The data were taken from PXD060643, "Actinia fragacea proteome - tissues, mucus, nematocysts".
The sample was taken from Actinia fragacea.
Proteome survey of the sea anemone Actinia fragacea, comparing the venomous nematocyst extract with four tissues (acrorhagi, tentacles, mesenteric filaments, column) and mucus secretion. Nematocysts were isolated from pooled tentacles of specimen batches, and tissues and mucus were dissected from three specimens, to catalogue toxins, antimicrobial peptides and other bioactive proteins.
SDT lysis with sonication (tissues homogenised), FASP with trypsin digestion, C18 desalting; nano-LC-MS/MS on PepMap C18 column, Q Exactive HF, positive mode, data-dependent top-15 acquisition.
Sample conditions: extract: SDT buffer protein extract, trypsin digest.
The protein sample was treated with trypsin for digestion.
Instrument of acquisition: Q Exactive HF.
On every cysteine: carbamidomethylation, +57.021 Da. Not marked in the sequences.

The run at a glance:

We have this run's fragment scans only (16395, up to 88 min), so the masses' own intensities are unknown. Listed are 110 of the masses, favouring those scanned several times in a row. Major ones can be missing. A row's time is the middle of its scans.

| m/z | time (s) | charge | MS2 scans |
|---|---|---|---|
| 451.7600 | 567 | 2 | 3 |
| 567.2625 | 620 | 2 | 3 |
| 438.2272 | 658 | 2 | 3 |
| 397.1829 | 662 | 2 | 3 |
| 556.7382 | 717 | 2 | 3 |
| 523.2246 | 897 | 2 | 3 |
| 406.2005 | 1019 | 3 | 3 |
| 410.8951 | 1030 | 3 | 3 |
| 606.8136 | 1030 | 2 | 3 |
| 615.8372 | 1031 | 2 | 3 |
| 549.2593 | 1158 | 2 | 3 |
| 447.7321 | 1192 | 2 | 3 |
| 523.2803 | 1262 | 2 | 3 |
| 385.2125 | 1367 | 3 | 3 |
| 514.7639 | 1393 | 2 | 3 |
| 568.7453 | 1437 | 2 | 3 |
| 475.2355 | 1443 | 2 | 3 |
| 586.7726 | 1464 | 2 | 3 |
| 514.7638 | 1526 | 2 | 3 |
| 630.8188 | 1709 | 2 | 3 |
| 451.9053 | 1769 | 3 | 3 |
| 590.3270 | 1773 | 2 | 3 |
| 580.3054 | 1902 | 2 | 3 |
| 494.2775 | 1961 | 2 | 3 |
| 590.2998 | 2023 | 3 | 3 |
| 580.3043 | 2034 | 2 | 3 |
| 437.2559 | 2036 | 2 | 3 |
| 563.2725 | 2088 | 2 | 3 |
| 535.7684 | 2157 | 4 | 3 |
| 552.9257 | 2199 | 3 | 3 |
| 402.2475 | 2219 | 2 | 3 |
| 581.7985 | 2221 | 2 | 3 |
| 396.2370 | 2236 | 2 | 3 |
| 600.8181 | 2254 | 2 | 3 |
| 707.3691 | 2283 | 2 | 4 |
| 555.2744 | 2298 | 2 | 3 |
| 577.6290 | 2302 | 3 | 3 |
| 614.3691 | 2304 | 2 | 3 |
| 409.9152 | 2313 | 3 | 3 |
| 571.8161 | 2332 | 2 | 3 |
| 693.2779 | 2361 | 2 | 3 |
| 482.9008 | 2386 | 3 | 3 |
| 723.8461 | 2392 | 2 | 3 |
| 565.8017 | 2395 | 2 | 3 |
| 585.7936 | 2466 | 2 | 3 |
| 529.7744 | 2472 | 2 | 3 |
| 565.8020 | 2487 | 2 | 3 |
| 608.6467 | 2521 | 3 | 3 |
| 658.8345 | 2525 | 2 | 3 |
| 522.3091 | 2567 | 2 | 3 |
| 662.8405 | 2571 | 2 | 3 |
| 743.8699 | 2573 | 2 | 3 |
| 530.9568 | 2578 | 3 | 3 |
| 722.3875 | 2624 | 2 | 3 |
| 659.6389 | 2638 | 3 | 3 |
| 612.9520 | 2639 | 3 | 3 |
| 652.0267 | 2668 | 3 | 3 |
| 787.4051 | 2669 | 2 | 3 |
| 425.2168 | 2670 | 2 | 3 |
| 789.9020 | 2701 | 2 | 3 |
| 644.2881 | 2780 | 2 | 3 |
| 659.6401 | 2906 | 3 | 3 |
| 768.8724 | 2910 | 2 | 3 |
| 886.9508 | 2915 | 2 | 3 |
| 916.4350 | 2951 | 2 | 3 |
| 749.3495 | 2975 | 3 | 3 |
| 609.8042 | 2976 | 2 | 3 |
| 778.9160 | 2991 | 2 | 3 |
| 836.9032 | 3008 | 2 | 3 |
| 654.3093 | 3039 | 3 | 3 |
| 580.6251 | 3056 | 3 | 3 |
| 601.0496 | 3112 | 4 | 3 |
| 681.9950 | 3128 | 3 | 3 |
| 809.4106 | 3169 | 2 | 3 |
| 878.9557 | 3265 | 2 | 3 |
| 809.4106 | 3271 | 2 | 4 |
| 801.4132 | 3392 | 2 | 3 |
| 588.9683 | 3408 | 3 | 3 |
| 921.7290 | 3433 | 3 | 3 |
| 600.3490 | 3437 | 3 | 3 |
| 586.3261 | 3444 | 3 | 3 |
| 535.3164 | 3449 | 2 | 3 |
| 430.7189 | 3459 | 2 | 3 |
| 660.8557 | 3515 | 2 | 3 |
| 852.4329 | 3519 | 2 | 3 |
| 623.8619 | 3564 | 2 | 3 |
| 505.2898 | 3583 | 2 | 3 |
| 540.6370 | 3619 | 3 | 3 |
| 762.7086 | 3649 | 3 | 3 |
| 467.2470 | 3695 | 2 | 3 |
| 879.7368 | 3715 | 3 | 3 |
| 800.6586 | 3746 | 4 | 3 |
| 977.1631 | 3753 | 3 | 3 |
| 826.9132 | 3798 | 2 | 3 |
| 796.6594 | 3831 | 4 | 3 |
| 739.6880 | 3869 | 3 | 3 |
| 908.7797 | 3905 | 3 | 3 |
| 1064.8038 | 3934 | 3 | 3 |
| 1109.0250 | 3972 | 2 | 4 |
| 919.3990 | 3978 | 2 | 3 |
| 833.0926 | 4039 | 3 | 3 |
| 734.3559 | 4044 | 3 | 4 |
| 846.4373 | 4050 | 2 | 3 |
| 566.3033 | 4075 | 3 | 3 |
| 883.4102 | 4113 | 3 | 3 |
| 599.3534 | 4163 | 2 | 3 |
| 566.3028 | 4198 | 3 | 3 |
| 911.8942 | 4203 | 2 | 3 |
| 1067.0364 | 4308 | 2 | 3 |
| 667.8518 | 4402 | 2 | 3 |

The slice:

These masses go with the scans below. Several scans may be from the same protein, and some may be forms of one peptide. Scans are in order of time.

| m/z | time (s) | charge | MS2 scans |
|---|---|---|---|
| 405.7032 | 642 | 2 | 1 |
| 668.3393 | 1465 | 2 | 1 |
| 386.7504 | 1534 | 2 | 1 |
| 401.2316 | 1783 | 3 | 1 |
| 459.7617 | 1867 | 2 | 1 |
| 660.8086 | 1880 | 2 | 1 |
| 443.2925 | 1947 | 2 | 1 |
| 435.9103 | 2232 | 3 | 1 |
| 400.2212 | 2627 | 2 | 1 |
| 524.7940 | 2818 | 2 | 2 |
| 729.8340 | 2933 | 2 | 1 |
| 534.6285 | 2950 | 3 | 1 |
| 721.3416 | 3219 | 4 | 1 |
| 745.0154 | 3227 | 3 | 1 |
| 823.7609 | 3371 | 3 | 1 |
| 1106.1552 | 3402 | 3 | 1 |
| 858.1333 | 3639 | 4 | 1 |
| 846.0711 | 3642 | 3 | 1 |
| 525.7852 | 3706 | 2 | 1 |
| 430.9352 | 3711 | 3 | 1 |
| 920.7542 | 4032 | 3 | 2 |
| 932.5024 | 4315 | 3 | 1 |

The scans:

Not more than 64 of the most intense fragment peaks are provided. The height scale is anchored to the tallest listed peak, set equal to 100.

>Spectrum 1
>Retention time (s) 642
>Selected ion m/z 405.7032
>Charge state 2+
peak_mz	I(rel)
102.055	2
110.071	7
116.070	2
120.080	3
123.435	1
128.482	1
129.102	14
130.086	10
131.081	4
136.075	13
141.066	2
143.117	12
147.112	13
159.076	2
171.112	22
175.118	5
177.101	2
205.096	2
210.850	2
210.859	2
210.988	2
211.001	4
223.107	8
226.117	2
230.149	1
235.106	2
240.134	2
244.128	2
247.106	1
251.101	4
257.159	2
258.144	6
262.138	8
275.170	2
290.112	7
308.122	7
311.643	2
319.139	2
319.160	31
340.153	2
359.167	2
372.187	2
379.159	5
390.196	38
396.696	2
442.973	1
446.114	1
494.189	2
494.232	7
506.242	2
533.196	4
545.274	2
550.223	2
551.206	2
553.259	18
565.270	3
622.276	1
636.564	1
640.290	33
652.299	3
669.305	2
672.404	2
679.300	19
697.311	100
Assignments: 147.11 [y1]; 262.14 [y2]; 390.20 [y3]; 553.26 [y4]; 640.29 [y5]; 697.31 [y6]; 171.11 [b2]; 258.14 [b3]; 129.10 [y1-H2O]; 130.09 [y1-NH3]; 244.13 [y2-H2O]; 372.19 [y3-H2O]; 622.28 [y5-H2O]; 311.64 [y5-H2O 2+]; 679.30 [y6-H2O]; 340.15 [y6-H2O 2+]; 240.13 [b3-H2O]; 143.12 [a2]; 230.15 [a3]; 396.70 [prec-H2O 2+]; 223.11 [internal SY-CO]; 251.10 [internal SY]; 290.11 [internal GSY-H2O]; 308.12 [internal GSY]; 379.16 [internal SYQ]; 494.19 [internal SYQD]; 136.08 [imm(Y)]
ID: LGSYQDK
ID confidence: near certain

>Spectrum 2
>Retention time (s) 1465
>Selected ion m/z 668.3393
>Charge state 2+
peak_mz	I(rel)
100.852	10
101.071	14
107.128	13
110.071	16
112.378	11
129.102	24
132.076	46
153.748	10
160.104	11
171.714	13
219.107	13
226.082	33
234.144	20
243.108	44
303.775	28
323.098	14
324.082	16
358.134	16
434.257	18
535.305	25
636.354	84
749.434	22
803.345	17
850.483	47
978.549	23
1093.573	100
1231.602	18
Assignments: 234.14 [y2]; 434.26 [y4]; 535.31 [y5]; 636.35 [y6]; 749.43 [y7]; 850.48 [y8]; 978.55 [y9]; 1093.57 [y10]; 243.11 [b2]; 358.13 [b3]; 129.10 [y1-H2O]; 226.08 [b2-NH3]; 101.07 [imm(Q)]
ID: NQDQTITTSLSK
ID confidence: near certain

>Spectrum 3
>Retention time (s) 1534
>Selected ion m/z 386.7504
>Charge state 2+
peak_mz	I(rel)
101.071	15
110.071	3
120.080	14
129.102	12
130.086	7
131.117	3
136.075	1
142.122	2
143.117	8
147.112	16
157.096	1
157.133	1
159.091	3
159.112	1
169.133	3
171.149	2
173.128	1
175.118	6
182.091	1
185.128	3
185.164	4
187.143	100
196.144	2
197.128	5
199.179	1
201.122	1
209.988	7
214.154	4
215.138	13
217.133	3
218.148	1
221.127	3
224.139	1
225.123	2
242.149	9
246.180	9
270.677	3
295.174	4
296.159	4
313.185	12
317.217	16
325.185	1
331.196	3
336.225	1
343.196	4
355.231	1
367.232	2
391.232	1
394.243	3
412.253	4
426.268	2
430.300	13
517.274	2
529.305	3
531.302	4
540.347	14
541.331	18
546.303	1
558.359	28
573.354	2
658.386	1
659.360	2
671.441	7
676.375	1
Assignments: 147.11 [y1]; 246.18 [y2]; 317.22 [y3]; 430.30 [y4]; 558.36 [y5]; 671.44 [y6]; 336.23 [y6 2+]; 215.14 [b2]; 343.20 [b3]; 129.10 [y1-H2O]; 130.09 [y1-NH3]; 541.33 [y5-NH3]; 197.13 [b2-H2O]; 325.19 [b3-H2O]; 187.14 [a2]; 157.13 [internal IA-CO]; 185.13 [internal IA]; 214.15 [internal LQ-CO]; 242.15 [internal LQ]; 313.19 [internal QIA]; 355.23 [internal LQI]; 412.25 [internal QIAV]; 426.27 [internal LQIA]; 101.07 [imm(Q)]
ID: TLQIAVK
ID confidence: near certain

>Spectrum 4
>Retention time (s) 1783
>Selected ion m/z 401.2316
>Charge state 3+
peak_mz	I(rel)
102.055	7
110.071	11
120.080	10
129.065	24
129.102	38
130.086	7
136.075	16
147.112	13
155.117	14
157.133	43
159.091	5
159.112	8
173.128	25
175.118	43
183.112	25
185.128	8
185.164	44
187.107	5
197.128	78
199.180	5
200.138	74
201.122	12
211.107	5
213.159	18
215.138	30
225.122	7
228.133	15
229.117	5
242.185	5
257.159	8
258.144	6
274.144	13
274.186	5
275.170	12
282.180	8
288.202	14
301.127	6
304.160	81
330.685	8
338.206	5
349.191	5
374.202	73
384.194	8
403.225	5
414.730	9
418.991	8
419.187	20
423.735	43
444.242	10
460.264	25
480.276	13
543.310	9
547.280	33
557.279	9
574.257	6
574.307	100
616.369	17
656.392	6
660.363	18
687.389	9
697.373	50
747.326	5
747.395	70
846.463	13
Assignments: 175.12 [y1]; 304.16 [y2]; 419.19 [y3]; 547.28 [y4]; 274.14 [y4 2+]; 660.36 [y5]; 330.69 [y5 2+]; 747.40 [y6]; 374.20 [y6 2+]; 846.46 [y7]; 423.74 [y7 2+]; 480.28 [y8 2+]; 414.73 [y7-H2O 2+]; 225.12 [b2-H2O]; 338.21 [b3-H2O]; 102.06 [a1]; 215.14 [a2]; 444.24 [internal SLKD]
ID: EIIVSLKDER
ID confidence: near certain

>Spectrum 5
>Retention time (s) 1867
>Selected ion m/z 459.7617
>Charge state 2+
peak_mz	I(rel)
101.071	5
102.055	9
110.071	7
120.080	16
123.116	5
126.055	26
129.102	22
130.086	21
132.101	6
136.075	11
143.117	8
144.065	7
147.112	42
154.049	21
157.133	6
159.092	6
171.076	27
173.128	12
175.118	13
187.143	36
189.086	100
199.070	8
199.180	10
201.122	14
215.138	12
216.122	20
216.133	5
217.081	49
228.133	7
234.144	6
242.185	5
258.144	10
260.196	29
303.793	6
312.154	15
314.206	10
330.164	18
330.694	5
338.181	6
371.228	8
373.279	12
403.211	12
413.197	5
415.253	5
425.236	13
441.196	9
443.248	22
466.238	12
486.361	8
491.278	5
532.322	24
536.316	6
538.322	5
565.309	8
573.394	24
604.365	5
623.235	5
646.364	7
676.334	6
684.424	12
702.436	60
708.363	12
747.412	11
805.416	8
Assignments: 147.11 [y1]; 260.20 [y2]; 373.28 [y3]; 486.36 [y4]; 573.39 [y5]; 702.44 [y6]; 217.08 [b2]; 129.10 [y1-H2O]; 130.09 [y1-NH3]; 242.19 [y2-H2O]; 684.42 [y6-H2O]; 199.07 [b2-H2O]; 189.09 [a2]; 312.15 [internal ESL-H2O]; 314.21 [internal SLL]; 330.16 [internal ESL]; 443.25 [internal ESLL]; 102.06 [imm(E)]
ID: SEESLLIK
ID confidence: near certain

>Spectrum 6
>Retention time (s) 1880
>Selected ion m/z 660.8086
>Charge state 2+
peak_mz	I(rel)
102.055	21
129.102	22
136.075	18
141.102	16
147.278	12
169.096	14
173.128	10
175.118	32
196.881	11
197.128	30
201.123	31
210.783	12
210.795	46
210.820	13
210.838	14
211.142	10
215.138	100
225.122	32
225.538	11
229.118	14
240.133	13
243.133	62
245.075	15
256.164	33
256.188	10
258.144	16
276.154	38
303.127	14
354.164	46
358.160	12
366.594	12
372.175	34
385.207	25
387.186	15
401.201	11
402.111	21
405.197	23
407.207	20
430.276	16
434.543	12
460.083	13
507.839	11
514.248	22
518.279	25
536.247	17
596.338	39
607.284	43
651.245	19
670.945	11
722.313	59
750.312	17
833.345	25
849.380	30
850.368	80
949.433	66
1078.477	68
Assignments: 175.12 [y1]; 407.21 [y3]; 536.25 [y4]; 607.28 [y5]; 722.31 [y6]; 850.37 [y7]; 949.43 [y8]; 1078.48 [y9]; 243.13 [b2]; 372.18 [b3]; 833.35 [y7-NH3]; 225.12 [b2-H2O]; 354.16 [b3-H2O]; 102.06 [a1]; 215.14 [a2]; 201.12 [internal EV-CO]; 229.12 [internal EV]
ID: EIEVQDAEMTR
ID confidence: near certain

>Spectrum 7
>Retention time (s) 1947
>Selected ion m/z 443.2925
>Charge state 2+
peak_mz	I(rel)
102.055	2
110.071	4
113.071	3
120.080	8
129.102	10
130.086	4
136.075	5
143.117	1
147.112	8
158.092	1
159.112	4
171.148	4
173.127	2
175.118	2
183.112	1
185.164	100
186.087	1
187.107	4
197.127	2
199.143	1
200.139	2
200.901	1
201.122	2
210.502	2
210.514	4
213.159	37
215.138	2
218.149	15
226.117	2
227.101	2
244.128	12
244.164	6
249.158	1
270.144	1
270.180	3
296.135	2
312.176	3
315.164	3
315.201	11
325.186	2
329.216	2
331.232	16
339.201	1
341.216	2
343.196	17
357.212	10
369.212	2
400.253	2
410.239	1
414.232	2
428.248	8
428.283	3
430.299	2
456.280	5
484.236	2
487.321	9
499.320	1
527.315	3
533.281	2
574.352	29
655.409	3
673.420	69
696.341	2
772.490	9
Assignments: 147.11 [y1]; 218.15 [y2]; 331.23 [y3]; 430.30 [y4]; 487.32 [y5]; 244.16 [y5 2+]; 574.35 [y6]; 673.42 [y7]; 772.49 [y8]; 213.16 [b2]; 456.28 [b5]; 129.10 [y1-H2O]; 130.09 [y1-NH3]; 200.14 [y2-H2O]; 201.12 [y2-NH3]; 655.41 [y7-H2O]; 185.16 [a2]; 428.28 [a5]; 159.11 [internal VS-CO]; 171.15 [internal VV-CO]; 187.11 [internal VS]; 199.14 [internal VV]; 226.12 [internal VSG-H2O]; 244.13 [internal VSG]; 270.18 [internal GVI]; 341.22 [internal GVIA]; 343.20 [internal VVSG]; 357.21 [internal SGVI]
ID: LVVSGVIAK
ID confidence: near certain

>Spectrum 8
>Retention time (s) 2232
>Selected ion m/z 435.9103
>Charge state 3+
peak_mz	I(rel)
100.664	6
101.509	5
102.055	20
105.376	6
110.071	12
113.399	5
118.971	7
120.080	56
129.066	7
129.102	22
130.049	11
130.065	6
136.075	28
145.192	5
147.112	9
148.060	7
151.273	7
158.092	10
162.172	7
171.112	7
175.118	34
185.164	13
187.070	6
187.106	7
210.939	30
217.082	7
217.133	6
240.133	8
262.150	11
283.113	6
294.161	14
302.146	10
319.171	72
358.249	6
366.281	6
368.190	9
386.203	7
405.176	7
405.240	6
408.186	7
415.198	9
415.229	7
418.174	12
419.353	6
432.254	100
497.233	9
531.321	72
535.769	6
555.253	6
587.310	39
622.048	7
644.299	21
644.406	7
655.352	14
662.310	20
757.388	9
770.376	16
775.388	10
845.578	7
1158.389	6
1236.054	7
Assignments: 175.12 [y1]; 262.15 [y2]; 319.17 [y3]; 432.25 [y4]; 531.32 [y5]; 644.41 [y6]; 386.20 [b4]; 662.31 [b6]; 775.39 [b7]; 158.09 [y1-NH3]; 302.15 [y3-NH3]; 415.23 [y4-NH3]; 240.13 [b2-H2O]; 368.19 [b4-H2O]; 497.23 [b5-H2O]; 644.30 [b6-H2O]; 757.39 [b7-H2O]; 102.06 [a1]; 129.07 [internal GA]; 171.11 [internal LG]; 405.18 [internal GAEF]; 120.08 [imm(F)]
ID: EKGAEFIVLGSR
ID confidence: near certain

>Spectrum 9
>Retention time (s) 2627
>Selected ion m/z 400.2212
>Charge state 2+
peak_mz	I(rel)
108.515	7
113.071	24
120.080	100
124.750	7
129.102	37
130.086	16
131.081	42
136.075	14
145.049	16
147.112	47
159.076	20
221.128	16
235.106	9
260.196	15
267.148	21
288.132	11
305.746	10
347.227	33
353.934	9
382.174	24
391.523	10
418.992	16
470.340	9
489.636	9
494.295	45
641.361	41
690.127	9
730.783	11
Assignments: 147.11 [y1]; 260.20 [y2]; 347.23 [y3]; 494.30 [y4]; 641.36 [y5]; 159.08 [b2]; 129.10 [y1-H2O]; 130.09 [y1-NH3]; 288.13 [b3-H2O]; 131.08 [a2]; 235.11 [internal FS]; 382.17 [internal FFS]; 120.08 [imm(F)]
ID: GTFFSLK
ID confidence: near certain

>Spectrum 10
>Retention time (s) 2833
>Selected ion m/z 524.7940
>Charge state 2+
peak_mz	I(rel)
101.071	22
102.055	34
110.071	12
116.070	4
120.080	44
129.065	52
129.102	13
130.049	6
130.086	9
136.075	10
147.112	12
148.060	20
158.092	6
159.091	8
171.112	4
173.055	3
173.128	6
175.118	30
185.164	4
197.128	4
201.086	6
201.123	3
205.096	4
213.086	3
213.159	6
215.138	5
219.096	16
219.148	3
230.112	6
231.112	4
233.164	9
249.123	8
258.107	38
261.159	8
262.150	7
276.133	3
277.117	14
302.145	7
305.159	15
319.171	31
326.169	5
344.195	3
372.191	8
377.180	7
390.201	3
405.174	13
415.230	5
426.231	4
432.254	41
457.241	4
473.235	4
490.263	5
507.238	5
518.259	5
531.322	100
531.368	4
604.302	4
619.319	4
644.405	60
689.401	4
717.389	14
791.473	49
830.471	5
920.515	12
Compared with scan 8, the neutral mass is about 257.14 Da lighter. Recurring here: that scan's y1, y2, y3, y4, y5 and y6. Shifted by that mass: scan 8's b4 to 129.07 (b2 here), b6 to 405.17 (b4 here), b7 to 518.26 (b5 here).
Assignments: 175.12 [y1]; 262.15 [y2]; 319.17 [y3]; 432.25 [y4]; 531.32 [y5]; 644.41 [y6]; 791.47 [y7]; 920.52 [y8]; 129.07 [b2]; 258.11 [b3]; 405.17 [b4]; 518.26 [b5]; 158.09 [y1-NH3]; 302.15 [y3-NH3]; 415.23 [y4-NH3]; 101.07 [a2]; 230.11 [a3]; 377.18 [a4]; 490.26 [a5]; 171.11 [internal LG]; 185.16 [internal IV-CO]; 201.09 [internal AE]; 213.16 [internal IV]; 233.16 [internal FI-CO]; 249.12 [internal EF-CO]; 261.16 [internal FI]; 277.12 [internal EF]; 372.19 [internal EFI-H2O]; 390.20 [internal EFI]; 102.06 [imm(E)]; 120.08 [imm(F)]
ID: GAEFIVLGSR
ID confidence: near certain

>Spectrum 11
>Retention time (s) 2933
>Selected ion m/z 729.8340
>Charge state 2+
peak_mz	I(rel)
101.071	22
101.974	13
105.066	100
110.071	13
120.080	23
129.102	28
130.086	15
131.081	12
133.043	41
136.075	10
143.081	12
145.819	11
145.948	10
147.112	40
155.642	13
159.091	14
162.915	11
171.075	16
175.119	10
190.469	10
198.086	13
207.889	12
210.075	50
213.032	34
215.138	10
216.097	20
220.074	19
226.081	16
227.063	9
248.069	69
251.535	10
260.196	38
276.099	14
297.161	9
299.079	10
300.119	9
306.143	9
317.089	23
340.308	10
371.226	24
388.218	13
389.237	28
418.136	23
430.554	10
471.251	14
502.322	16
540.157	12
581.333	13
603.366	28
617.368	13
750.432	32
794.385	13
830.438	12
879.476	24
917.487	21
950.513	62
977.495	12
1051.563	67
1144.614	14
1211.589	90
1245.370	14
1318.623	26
Assignments: 147.11 [y1]; 260.20 [y2]; 389.24 [y3]; 502.32 [y4]; 603.37 [y5]; 750.43 [y6]; 879.48 [y7]; 950.51 [y8]; 1051.56 [y9]; 1211.59 [y10]; 248.07 [b2]; 129.10 [y1-H2O]; 130.09 [y1-NH3]; 371.23 [y3-H2O]; 220.07 [a2]; 215.14 [internal TI]; 120.08 [imm(F)]; 133.04 [imm(C(cam))]
ID: SCCTAEFTIELK
ID confidence: near certain

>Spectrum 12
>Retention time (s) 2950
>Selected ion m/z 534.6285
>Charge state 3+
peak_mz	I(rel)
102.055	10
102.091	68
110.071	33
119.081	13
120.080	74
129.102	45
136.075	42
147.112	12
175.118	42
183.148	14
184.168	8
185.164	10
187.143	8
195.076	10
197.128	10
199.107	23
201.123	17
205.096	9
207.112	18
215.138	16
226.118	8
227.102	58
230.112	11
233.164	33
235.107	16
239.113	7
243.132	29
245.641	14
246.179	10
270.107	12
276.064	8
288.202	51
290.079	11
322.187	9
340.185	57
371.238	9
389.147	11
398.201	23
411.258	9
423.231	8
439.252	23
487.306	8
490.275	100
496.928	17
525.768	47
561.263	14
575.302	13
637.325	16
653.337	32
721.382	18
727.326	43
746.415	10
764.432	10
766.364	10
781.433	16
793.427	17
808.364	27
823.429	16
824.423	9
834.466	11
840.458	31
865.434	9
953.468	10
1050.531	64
Assignments: 175.12 [y1]; 490.28 [y4]; 245.64 [y4 2+]; 653.34 [y5]; 781.43 [y6]; 1050.53 [y9]; 525.77 [y9 2+]; 575.30 [y10 2+]; 496.93 [y13 3+]; 340.19 [b3]; 183.15 [a2]; 270.11 [internal PGD]; 398.20 [internal PGDK]; 439.25 [internal PEIV]; 561.26 [internal PGDKY]; 102.06 [imm(E)]; 120.08 [imm(F)]; 136.08 [imm(Y)]
ID: LPEIVPGDKYPFAR
ID confidence: near certain

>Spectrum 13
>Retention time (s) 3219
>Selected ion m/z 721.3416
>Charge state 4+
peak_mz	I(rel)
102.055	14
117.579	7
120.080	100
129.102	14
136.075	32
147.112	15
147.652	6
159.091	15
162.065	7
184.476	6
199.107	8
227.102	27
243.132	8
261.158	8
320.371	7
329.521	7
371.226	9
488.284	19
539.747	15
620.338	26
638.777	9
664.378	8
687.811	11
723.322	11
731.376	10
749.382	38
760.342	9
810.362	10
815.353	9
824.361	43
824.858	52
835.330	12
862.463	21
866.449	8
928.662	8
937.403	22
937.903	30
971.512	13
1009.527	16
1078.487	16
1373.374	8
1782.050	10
Assignments: 147.11 [y1]; 620.34 [y5]; 749.38 [y6]; 862.46 [y7]; 1009.53 [y8]; 687.81 [b12 2+]; 824.36 [b15 2+]; 937.40 [b17 2+]; 129.10 [y1-H2O]; 371.23 [y3-NH3]; 731.38 [y6-H2O]; 815.35 [b15-H2O 2+]; 199.11 [internal EP-CO]; 227.10 [internal EP]; 243.13 [internal LE]; 261.16 [internal FL]; 102.06 [imm(E)]; 120.08 [imm(F)]; 824.86 [b15 2+ isotope]; 937.90 [b17 2+ isotope]
ID: AAVENQCHHLDVSGEPEFLETMQLK
ID confidence: very likely

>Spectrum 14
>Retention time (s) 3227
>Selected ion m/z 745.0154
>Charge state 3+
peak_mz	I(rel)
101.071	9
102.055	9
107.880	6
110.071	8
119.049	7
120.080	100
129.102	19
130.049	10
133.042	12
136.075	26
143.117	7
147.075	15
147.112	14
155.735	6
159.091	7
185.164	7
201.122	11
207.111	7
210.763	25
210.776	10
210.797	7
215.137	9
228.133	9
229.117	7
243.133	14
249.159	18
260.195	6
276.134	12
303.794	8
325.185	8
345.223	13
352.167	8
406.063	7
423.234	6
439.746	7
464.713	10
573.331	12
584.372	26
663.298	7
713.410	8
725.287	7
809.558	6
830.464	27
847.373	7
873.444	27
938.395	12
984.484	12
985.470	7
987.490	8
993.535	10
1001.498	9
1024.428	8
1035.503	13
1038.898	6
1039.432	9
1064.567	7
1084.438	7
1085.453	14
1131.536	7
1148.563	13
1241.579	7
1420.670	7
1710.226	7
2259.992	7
Assignments: 147.11 [y1]; 260.20 [y2]; 584.37 [y5]; 713.41 [y6]; 873.44 [y7]; 1001.50 [y8]; 1148.56 [y9]; 938.40 [b7]; 1085.45 [b8]; 129.10 [y1-H2O]; 984.48 [y8-NH3]; 1131.54 [y9-NH3]; 249.16 [a2]; 228.13 [internal NL]; 276.13 [internal FQ]; 325.19 [internal PNL]; 101.07 [imm(Q)]; 102.06 [imm(E)]; 120.08 [imm(F)]; 133.04 [imm(C(cam))]; 136.08 [imm(Y)]
ID: YIKDEECFFQCEPNLIK
ID confidence: near certain

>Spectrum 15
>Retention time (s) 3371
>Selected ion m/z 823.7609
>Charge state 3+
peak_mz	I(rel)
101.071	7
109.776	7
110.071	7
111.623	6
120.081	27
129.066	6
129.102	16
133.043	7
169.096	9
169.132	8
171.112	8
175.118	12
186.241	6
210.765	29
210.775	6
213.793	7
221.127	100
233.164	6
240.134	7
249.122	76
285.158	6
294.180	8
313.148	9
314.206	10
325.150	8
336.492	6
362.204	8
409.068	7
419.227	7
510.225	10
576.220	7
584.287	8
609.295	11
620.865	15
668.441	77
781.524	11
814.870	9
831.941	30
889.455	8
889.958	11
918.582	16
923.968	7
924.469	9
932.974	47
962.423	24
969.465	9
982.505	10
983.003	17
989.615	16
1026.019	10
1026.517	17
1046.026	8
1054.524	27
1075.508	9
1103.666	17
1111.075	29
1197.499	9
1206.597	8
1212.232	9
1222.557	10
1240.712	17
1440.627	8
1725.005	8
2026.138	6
Assignments: 175.12 [y1]; 668.44 [y6]; 781.52 [y7]; 918.58 [y8]; 989.62 [y9]; 1103.67 [y10]; 1240.71 [y11]; 620.87 [y11 2+]; 831.94 [y14 2+]; 889.46 [y15 2+]; 932.97 [y16 2+]; 982.51 [y17 2+]; 1026.02 [y18 2+]; 1054.52 [y19 2+]; 1111.08 [y20 2+]; 249.12 [b2]; 362.20 [b3]; 419.23 [b4]; 923.97 [y16-H2O 2+]; 924.47 [y16-NH3 2+]; 1046.03 [y19-NH3 2+]; 221.13 [a2]; 171.11 [internal LG]; 110.07 [imm(H)]; 120.08 [imm(F)]; 133.04 [imm(C(cam))]; 889.96 [y15 2+ isotope]; 983.00 [y17 2+ isotope]; 1026.52 [y18 2+ isotope]
ID: TFLGSVSDYCVHNAHIPVVVVR
ID confidence: near certain

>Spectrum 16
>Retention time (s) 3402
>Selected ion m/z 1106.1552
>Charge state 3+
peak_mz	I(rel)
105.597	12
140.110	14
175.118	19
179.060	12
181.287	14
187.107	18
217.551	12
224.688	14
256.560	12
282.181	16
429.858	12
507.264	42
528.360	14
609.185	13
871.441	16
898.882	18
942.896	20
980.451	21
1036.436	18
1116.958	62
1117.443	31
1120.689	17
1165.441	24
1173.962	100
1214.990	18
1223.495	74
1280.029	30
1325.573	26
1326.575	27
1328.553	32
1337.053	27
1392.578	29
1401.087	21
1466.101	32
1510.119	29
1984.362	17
Assignments: 175.12 [y1]; 507.26 [y4]; 980.45 [y9]; 1325.57 [y12]; 898.88 [y16 2+]; 1036.44 [y19 2+]; 1173.96 [y21 2+]; 1223.50 [y22 2+]; 1280.03 [y23 2+]; 1337.05 [y24 2+]; 1401.09 [y25 2+]; 187.11 [b2]; 871.44 [b8]; 1165.44 [y21-NH3 2+]; 1214.99 [y22-NH3 2+]; 1328.55 [y24-NH3 2+]; 1392.58 [y25-NH3 2+]; 282.18 [b3-H2O]; 1326.58 [y12 isotope]
ID: VSLSEQNLVDCSTSYGNHGCQGGLMDNAFR
ID confidence: very likely

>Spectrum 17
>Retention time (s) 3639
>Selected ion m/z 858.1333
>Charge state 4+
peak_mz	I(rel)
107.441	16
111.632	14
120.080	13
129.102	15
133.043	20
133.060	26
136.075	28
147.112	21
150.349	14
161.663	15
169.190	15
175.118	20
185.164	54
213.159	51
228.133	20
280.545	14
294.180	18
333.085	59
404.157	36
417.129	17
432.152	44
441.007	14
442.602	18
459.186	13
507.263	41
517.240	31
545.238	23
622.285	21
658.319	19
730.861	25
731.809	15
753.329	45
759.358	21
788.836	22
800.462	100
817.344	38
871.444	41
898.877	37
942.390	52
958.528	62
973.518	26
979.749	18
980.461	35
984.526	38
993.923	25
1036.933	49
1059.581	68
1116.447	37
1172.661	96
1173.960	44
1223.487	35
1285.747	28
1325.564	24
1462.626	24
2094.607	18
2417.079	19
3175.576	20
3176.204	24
Relative to scan 16, the neutral mass is about 113.06 Da heavier. Recurring here: that scan's y1, y4, y9, y12, y16 2+, y21 2+ and y22 2+.
Assignments: 175.12 [y1]; 507.26 [y4]; 622.29 [y5]; 753.33 [y6]; 980.46 [y9]; 1325.56 [y12]; 1462.63 [y13]; 731.81 [y13 2+]; 788.84 [y14 2+]; 817.34 [y15 2+]; 545.24 [y15 3+]; 898.88 [y16 2+]; 942.39 [y17 2+]; 1116.45 [y20 2+]; 1173.96 [y21 2+]; 1223.49 [y22 2+]; 213.16 [b2]; 871.44 [b8]; 984.53 [b9]; 185.16 [a2]; 228.13 [internal NL]; 432.15 [internal MDNA]; 120.08 [imm(F)]; 133.04 [imm(C(cam))]; 136.08 [imm(Y)]
ID: LVSLSEQNLVDCSTSYGNHGCQGGLMDNAFR
ID confidence: near certain

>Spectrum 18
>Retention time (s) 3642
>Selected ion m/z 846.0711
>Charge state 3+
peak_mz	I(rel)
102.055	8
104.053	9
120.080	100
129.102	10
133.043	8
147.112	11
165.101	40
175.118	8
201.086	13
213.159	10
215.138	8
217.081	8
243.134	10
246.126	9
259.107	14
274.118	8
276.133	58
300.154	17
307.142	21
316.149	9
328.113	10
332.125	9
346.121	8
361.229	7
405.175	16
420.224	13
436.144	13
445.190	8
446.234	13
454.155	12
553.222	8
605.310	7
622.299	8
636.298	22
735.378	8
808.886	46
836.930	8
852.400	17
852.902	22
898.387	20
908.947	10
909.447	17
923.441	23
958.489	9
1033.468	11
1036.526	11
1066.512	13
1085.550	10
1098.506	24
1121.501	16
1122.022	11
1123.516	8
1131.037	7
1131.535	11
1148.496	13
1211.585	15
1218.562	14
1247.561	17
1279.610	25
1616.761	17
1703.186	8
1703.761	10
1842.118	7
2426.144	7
Assignments: 147.11 [y1]; 307.14 [y2]; 420.22 [y3]; 636.30 [y5]; 898.39 [y7]; 1098.51 [y9]; 1211.59 [y10]; 1616.76 [y14]; 808.89 [y14 2+]; 852.40 [y15 2+]; 908.95 [y16 2+]; 1066.51 [y19 2+]; 1131.04 [y20 2+]; 276.13 [b2]; 405.18 [b3]; 129.10 [y1-H2O]; 1122.02 [y20-H2O 2+]; 259.11 [b2-NH3]; 213.16 [internal VL]; 215.14 [internal LT]; 217.08 [internal ES]; 246.13 [internal LC-CO]; 274.12 [internal LC]; 316.15 [internal SEV]; 328.11 [internal ESE-H2O]; 346.12 [internal ESE]; 445.19 [internal ESEV]; 102.06 [imm(E)]; 120.08 [imm(F)]; 133.04 [imm(C(cam))]; 852.90 [y15 2+ isotope]; 909.45 [y16 2+ isotope]; 1131.54 [y20 2+ isotope]
ID: FQESEVLSPGNHLTVFDTDLCK
ID confidence: near certain

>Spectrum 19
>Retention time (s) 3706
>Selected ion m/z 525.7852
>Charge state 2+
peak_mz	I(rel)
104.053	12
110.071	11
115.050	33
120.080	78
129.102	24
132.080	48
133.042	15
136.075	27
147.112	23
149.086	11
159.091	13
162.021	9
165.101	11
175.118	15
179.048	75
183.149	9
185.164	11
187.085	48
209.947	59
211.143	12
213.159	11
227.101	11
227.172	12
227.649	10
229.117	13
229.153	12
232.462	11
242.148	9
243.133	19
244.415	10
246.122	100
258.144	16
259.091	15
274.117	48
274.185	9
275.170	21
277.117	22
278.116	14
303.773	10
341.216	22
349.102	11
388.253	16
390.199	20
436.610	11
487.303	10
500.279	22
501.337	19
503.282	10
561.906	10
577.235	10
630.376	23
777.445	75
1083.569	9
Assignments: 147.11 [y1]; 275.17 [y2]; 388.25 [y3]; 501.34 [y4]; 630.38 [y5]; 777.45 [y6]; 274.12 [b2]; 129.10 [y1-H2O]; 258.14 [y2-NH3]; 246.12 [a2]; 390.20 [internal FEI]; 503.28 [internal FEIL]; 120.08 [imm(F)]; 159.09 [imm(W)]
ID: SWFEILQK
ID confidence: near certain

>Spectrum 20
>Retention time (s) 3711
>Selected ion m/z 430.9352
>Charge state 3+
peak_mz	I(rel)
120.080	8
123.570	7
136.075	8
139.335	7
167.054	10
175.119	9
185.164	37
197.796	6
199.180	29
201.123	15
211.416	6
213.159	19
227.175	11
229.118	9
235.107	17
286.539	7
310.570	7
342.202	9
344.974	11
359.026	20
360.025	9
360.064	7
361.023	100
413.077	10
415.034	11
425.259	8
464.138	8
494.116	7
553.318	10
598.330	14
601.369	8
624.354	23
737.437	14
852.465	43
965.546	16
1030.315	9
Assignments: 175.12 [y1]; 425.26 [y3]; 553.32 [y4]; 624.35 [y5]; 737.44 [y6]; 852.47 [y7]; 965.55 [y8]; 213.16 [b2]; 185.16 [a2]; 342.20 [internal LLD]
ID: VLLLDIAQHLR
ID confidence: near certain

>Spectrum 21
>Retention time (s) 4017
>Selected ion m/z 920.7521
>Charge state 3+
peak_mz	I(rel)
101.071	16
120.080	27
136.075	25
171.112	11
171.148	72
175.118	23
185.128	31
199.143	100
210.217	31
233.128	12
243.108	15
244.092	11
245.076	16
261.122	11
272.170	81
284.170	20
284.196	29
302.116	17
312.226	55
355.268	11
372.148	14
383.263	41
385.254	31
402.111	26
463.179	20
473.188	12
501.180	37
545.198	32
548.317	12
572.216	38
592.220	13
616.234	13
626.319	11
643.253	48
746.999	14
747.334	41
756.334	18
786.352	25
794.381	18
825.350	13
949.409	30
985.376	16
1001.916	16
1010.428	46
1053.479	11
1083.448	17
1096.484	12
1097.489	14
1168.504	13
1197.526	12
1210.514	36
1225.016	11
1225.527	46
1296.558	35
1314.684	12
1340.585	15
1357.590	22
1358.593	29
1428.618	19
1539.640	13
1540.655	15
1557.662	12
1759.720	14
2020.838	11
Assignments: 284.17 [y2]; 626.32 [y5]; 786.35 [y6]; 949.41 [y7]; 1096.48 [y8]; 1210.51 [y9]; 1357.59 [y10]; 1428.62 [y11]; 1557.66 [y12]; 1759.72 [y14]; 1010.43 [y16 2+]; 1225.02 [y21 2+]; 199.14 [b2]; 312.23 [b3]; 383.26 [b4]; 1340.59 [y10-NH3]; 1539.64 [y12-H2O]; 1540.66 [y12-NH3]; 1001.92 [y16-NH3 2+]; 171.15 [a2]; 355.27 [a4]; 171.11 [internal AV]; 185.13 [internal LA]; 233.13 [internal PY-CO]; 245.08 [internal DE]; 261.12 [internal PY]; 284.20 [internal VLA]; 463.18 [internal PYSD]; 592.22 [internal PYSDE]; 120.08 [imm(F)]; 136.08 [imm(Y)]; 1097.49 [y8 isotope]; 1358.59 [y10 isotope]
ID: VVLAVDGSPYSDEAFNFYCDNLHK
ID confidence: very likely

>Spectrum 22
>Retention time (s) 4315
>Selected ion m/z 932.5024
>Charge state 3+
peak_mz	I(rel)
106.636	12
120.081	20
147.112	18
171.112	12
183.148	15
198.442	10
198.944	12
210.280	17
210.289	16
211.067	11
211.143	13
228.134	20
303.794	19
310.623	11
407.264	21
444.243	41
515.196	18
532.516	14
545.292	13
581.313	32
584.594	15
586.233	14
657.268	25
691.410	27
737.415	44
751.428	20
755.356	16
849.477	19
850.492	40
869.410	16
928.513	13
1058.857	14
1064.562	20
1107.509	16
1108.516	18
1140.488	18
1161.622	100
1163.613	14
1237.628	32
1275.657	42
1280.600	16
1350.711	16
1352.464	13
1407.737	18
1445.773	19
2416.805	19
Assignments: 147.11 [y1]; 407.26 [y3]; 691.41 [y6]; 849.48 [y8]; 1064.56 [y10]; 1161.62 [y11]; 581.31 [y11 2+]; 1275.66 [y12]; 1445.77 [y14]; 737.42 [b8]; 850.49 [b9]; 1237.63 [b13]; 1350.71 [b14]; 1407.74 [b15]; 171.11 [internal GI]; 228.13 [internal IN]; 120.08 [imm(F)]
ID: VPPATSAIITNDGIGINPSQSAGNIFLK
ID confidence: very likely

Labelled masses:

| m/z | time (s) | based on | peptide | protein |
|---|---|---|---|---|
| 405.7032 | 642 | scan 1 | LGSYQDK | Uncharacterized protein LOC116308701 (A0A6P8J5P9) |
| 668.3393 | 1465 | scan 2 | NQDQTITTSLSK | Uncharacterized protein LOC116300603 (A0A6P8ICM1) |
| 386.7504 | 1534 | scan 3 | TLQIAVK | Uncharacterized protein LOC116308701 (A0A6P8J5P9) |
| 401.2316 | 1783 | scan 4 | EIIVSLKDER | Basic leucine zipper and W2 domain-containing protein 1-like (A0A6P8IBI0) |
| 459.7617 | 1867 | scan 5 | SEESLLIK | Basic leucine zipper and W2 domain-containing protein 1-like (A0A6P8IBI0) |
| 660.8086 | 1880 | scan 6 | EIEVQDAEMTR | Uncharacterized protein LOC116300603 (A0A6P8ICM1) |
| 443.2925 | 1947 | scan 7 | LVVSGVIAK | Death-associated protein 1-like (A0A6P8GZT7) |
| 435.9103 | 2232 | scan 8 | EKGAEFIVLGSR | Uncharacterized protein LOC116304096 (A0A6P8IR66) |
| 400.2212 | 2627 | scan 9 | GTFFSLK | Uncharacterized protein LOC116308701 (A0A6P8J5P9) |
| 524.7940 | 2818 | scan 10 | GAEFIVLGSR | Uncharacterized protein LOC116304096 (A0A6P8IR66) |
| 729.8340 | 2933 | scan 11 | SCCTAEFTIELK | Folate receptor gamma-like (A0A6P8IER8) |
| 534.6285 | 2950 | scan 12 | LPEIVPGDKYPFAR | Uncharacterized protein LOC116300603 (A0A6P8ICM1) |
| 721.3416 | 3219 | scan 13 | AAVENQCHHLDVSGEPEFLETMQLK | Saccharopine dehydrogenase-like oxidoreductase (A0A6P8HSK2) |
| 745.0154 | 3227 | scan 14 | YIKDEECFFQCEPNLIK | Folate receptor gamma-like (A0A6P8IER8) |
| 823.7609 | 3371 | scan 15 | TFLGSVSDYCVHNAHIPVVVVR | Uncharacterized protein LOC116304096 (A0A6P8IR66) |
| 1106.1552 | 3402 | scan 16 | VSLSEQNLVDCSTSYGNHGCQGGLMDNAFR | Cathepsin L1-like (A0A6P8I1L2) |
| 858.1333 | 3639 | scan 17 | LVSLSEQNLVDCSTSYGNHGCQGGLMDNAFR | Cathepsin L1-like (A0A6P8I1L2) |
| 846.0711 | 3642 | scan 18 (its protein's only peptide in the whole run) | FQESEVLSPGNHLTVFDTDLCK | omega-amidase (A0A6P8ISN6) (rests on one peptide) |
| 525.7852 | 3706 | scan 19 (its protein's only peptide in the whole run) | SWFEILQK | Asparagine synthetase [glutamine-hydrolyzing] (A0A6P8IIX7) (rests on one peptide) |
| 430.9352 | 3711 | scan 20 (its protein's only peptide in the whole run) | VLLLDIAQHLR | Uncharacterized protein LOC116288602 (A0A6P8HF94) (rests on one peptide) |
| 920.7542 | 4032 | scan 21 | VVLAVDGSPYSDEAFNFYCDNLHK | Uncharacterized protein LOC116304096 (A0A6P8IR66) |
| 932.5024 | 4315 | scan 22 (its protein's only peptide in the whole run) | VPPATSAIITNDGIGINPSQSAGNIFLK | Ubiquitin-fold modifier 1 (A0A6P8HU23) (rests on one peptide) |

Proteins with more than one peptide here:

- Scans 1, 3 and 9: 3 peptides of Uncharacterized protein LOC116308701 (LOC116308701, A0A6P8J5P9, Actinia tenebrosa). These scans cover residues 467-473, 538-544 and 1025-1031 of its 1300 residues.
- Scans 2, 6 and 12: 3 peptides of Uncharacterized protein LOC116300603 (LOC116300603, A0A6P8ICM1, Actinia tenebrosa). These scans cover residues 78-91, 102-112 and 184-195 of its 293 residues.
- Scans 4 and 5: 2 peptides of Basic leucine zipper and W2 domain-containing protein 1-like (LOC116300037, A0A6P8IBI0, Actinia tenebrosa). These scans cover residues 277-286 and 341-348 of its 424 residues.
- Scans 8, 10, 15 and 21: 4 peptides of Uncharacterized protein LOC116304096 (LOC116304096, A0A6P8IR66, Actinia tenebrosa). These scans cover residues 6-29, 113-124 and 132-153 of its 168 residues.
- Scans 11 and 14: 2 peptides of Folate receptor gamma-like (LOC116300011, A0A6P8IER8, Actinia tenebrosa). These scans cover residues 59-70 and 95-111 of its 237 residues.
- Scans 16 and 17: 2 peptides of Cathepsin L1-like (LOC116295158, A0A6P8I1L2, Actinia tenebrosa). These scans cover residues 159-189 of its 331 residues.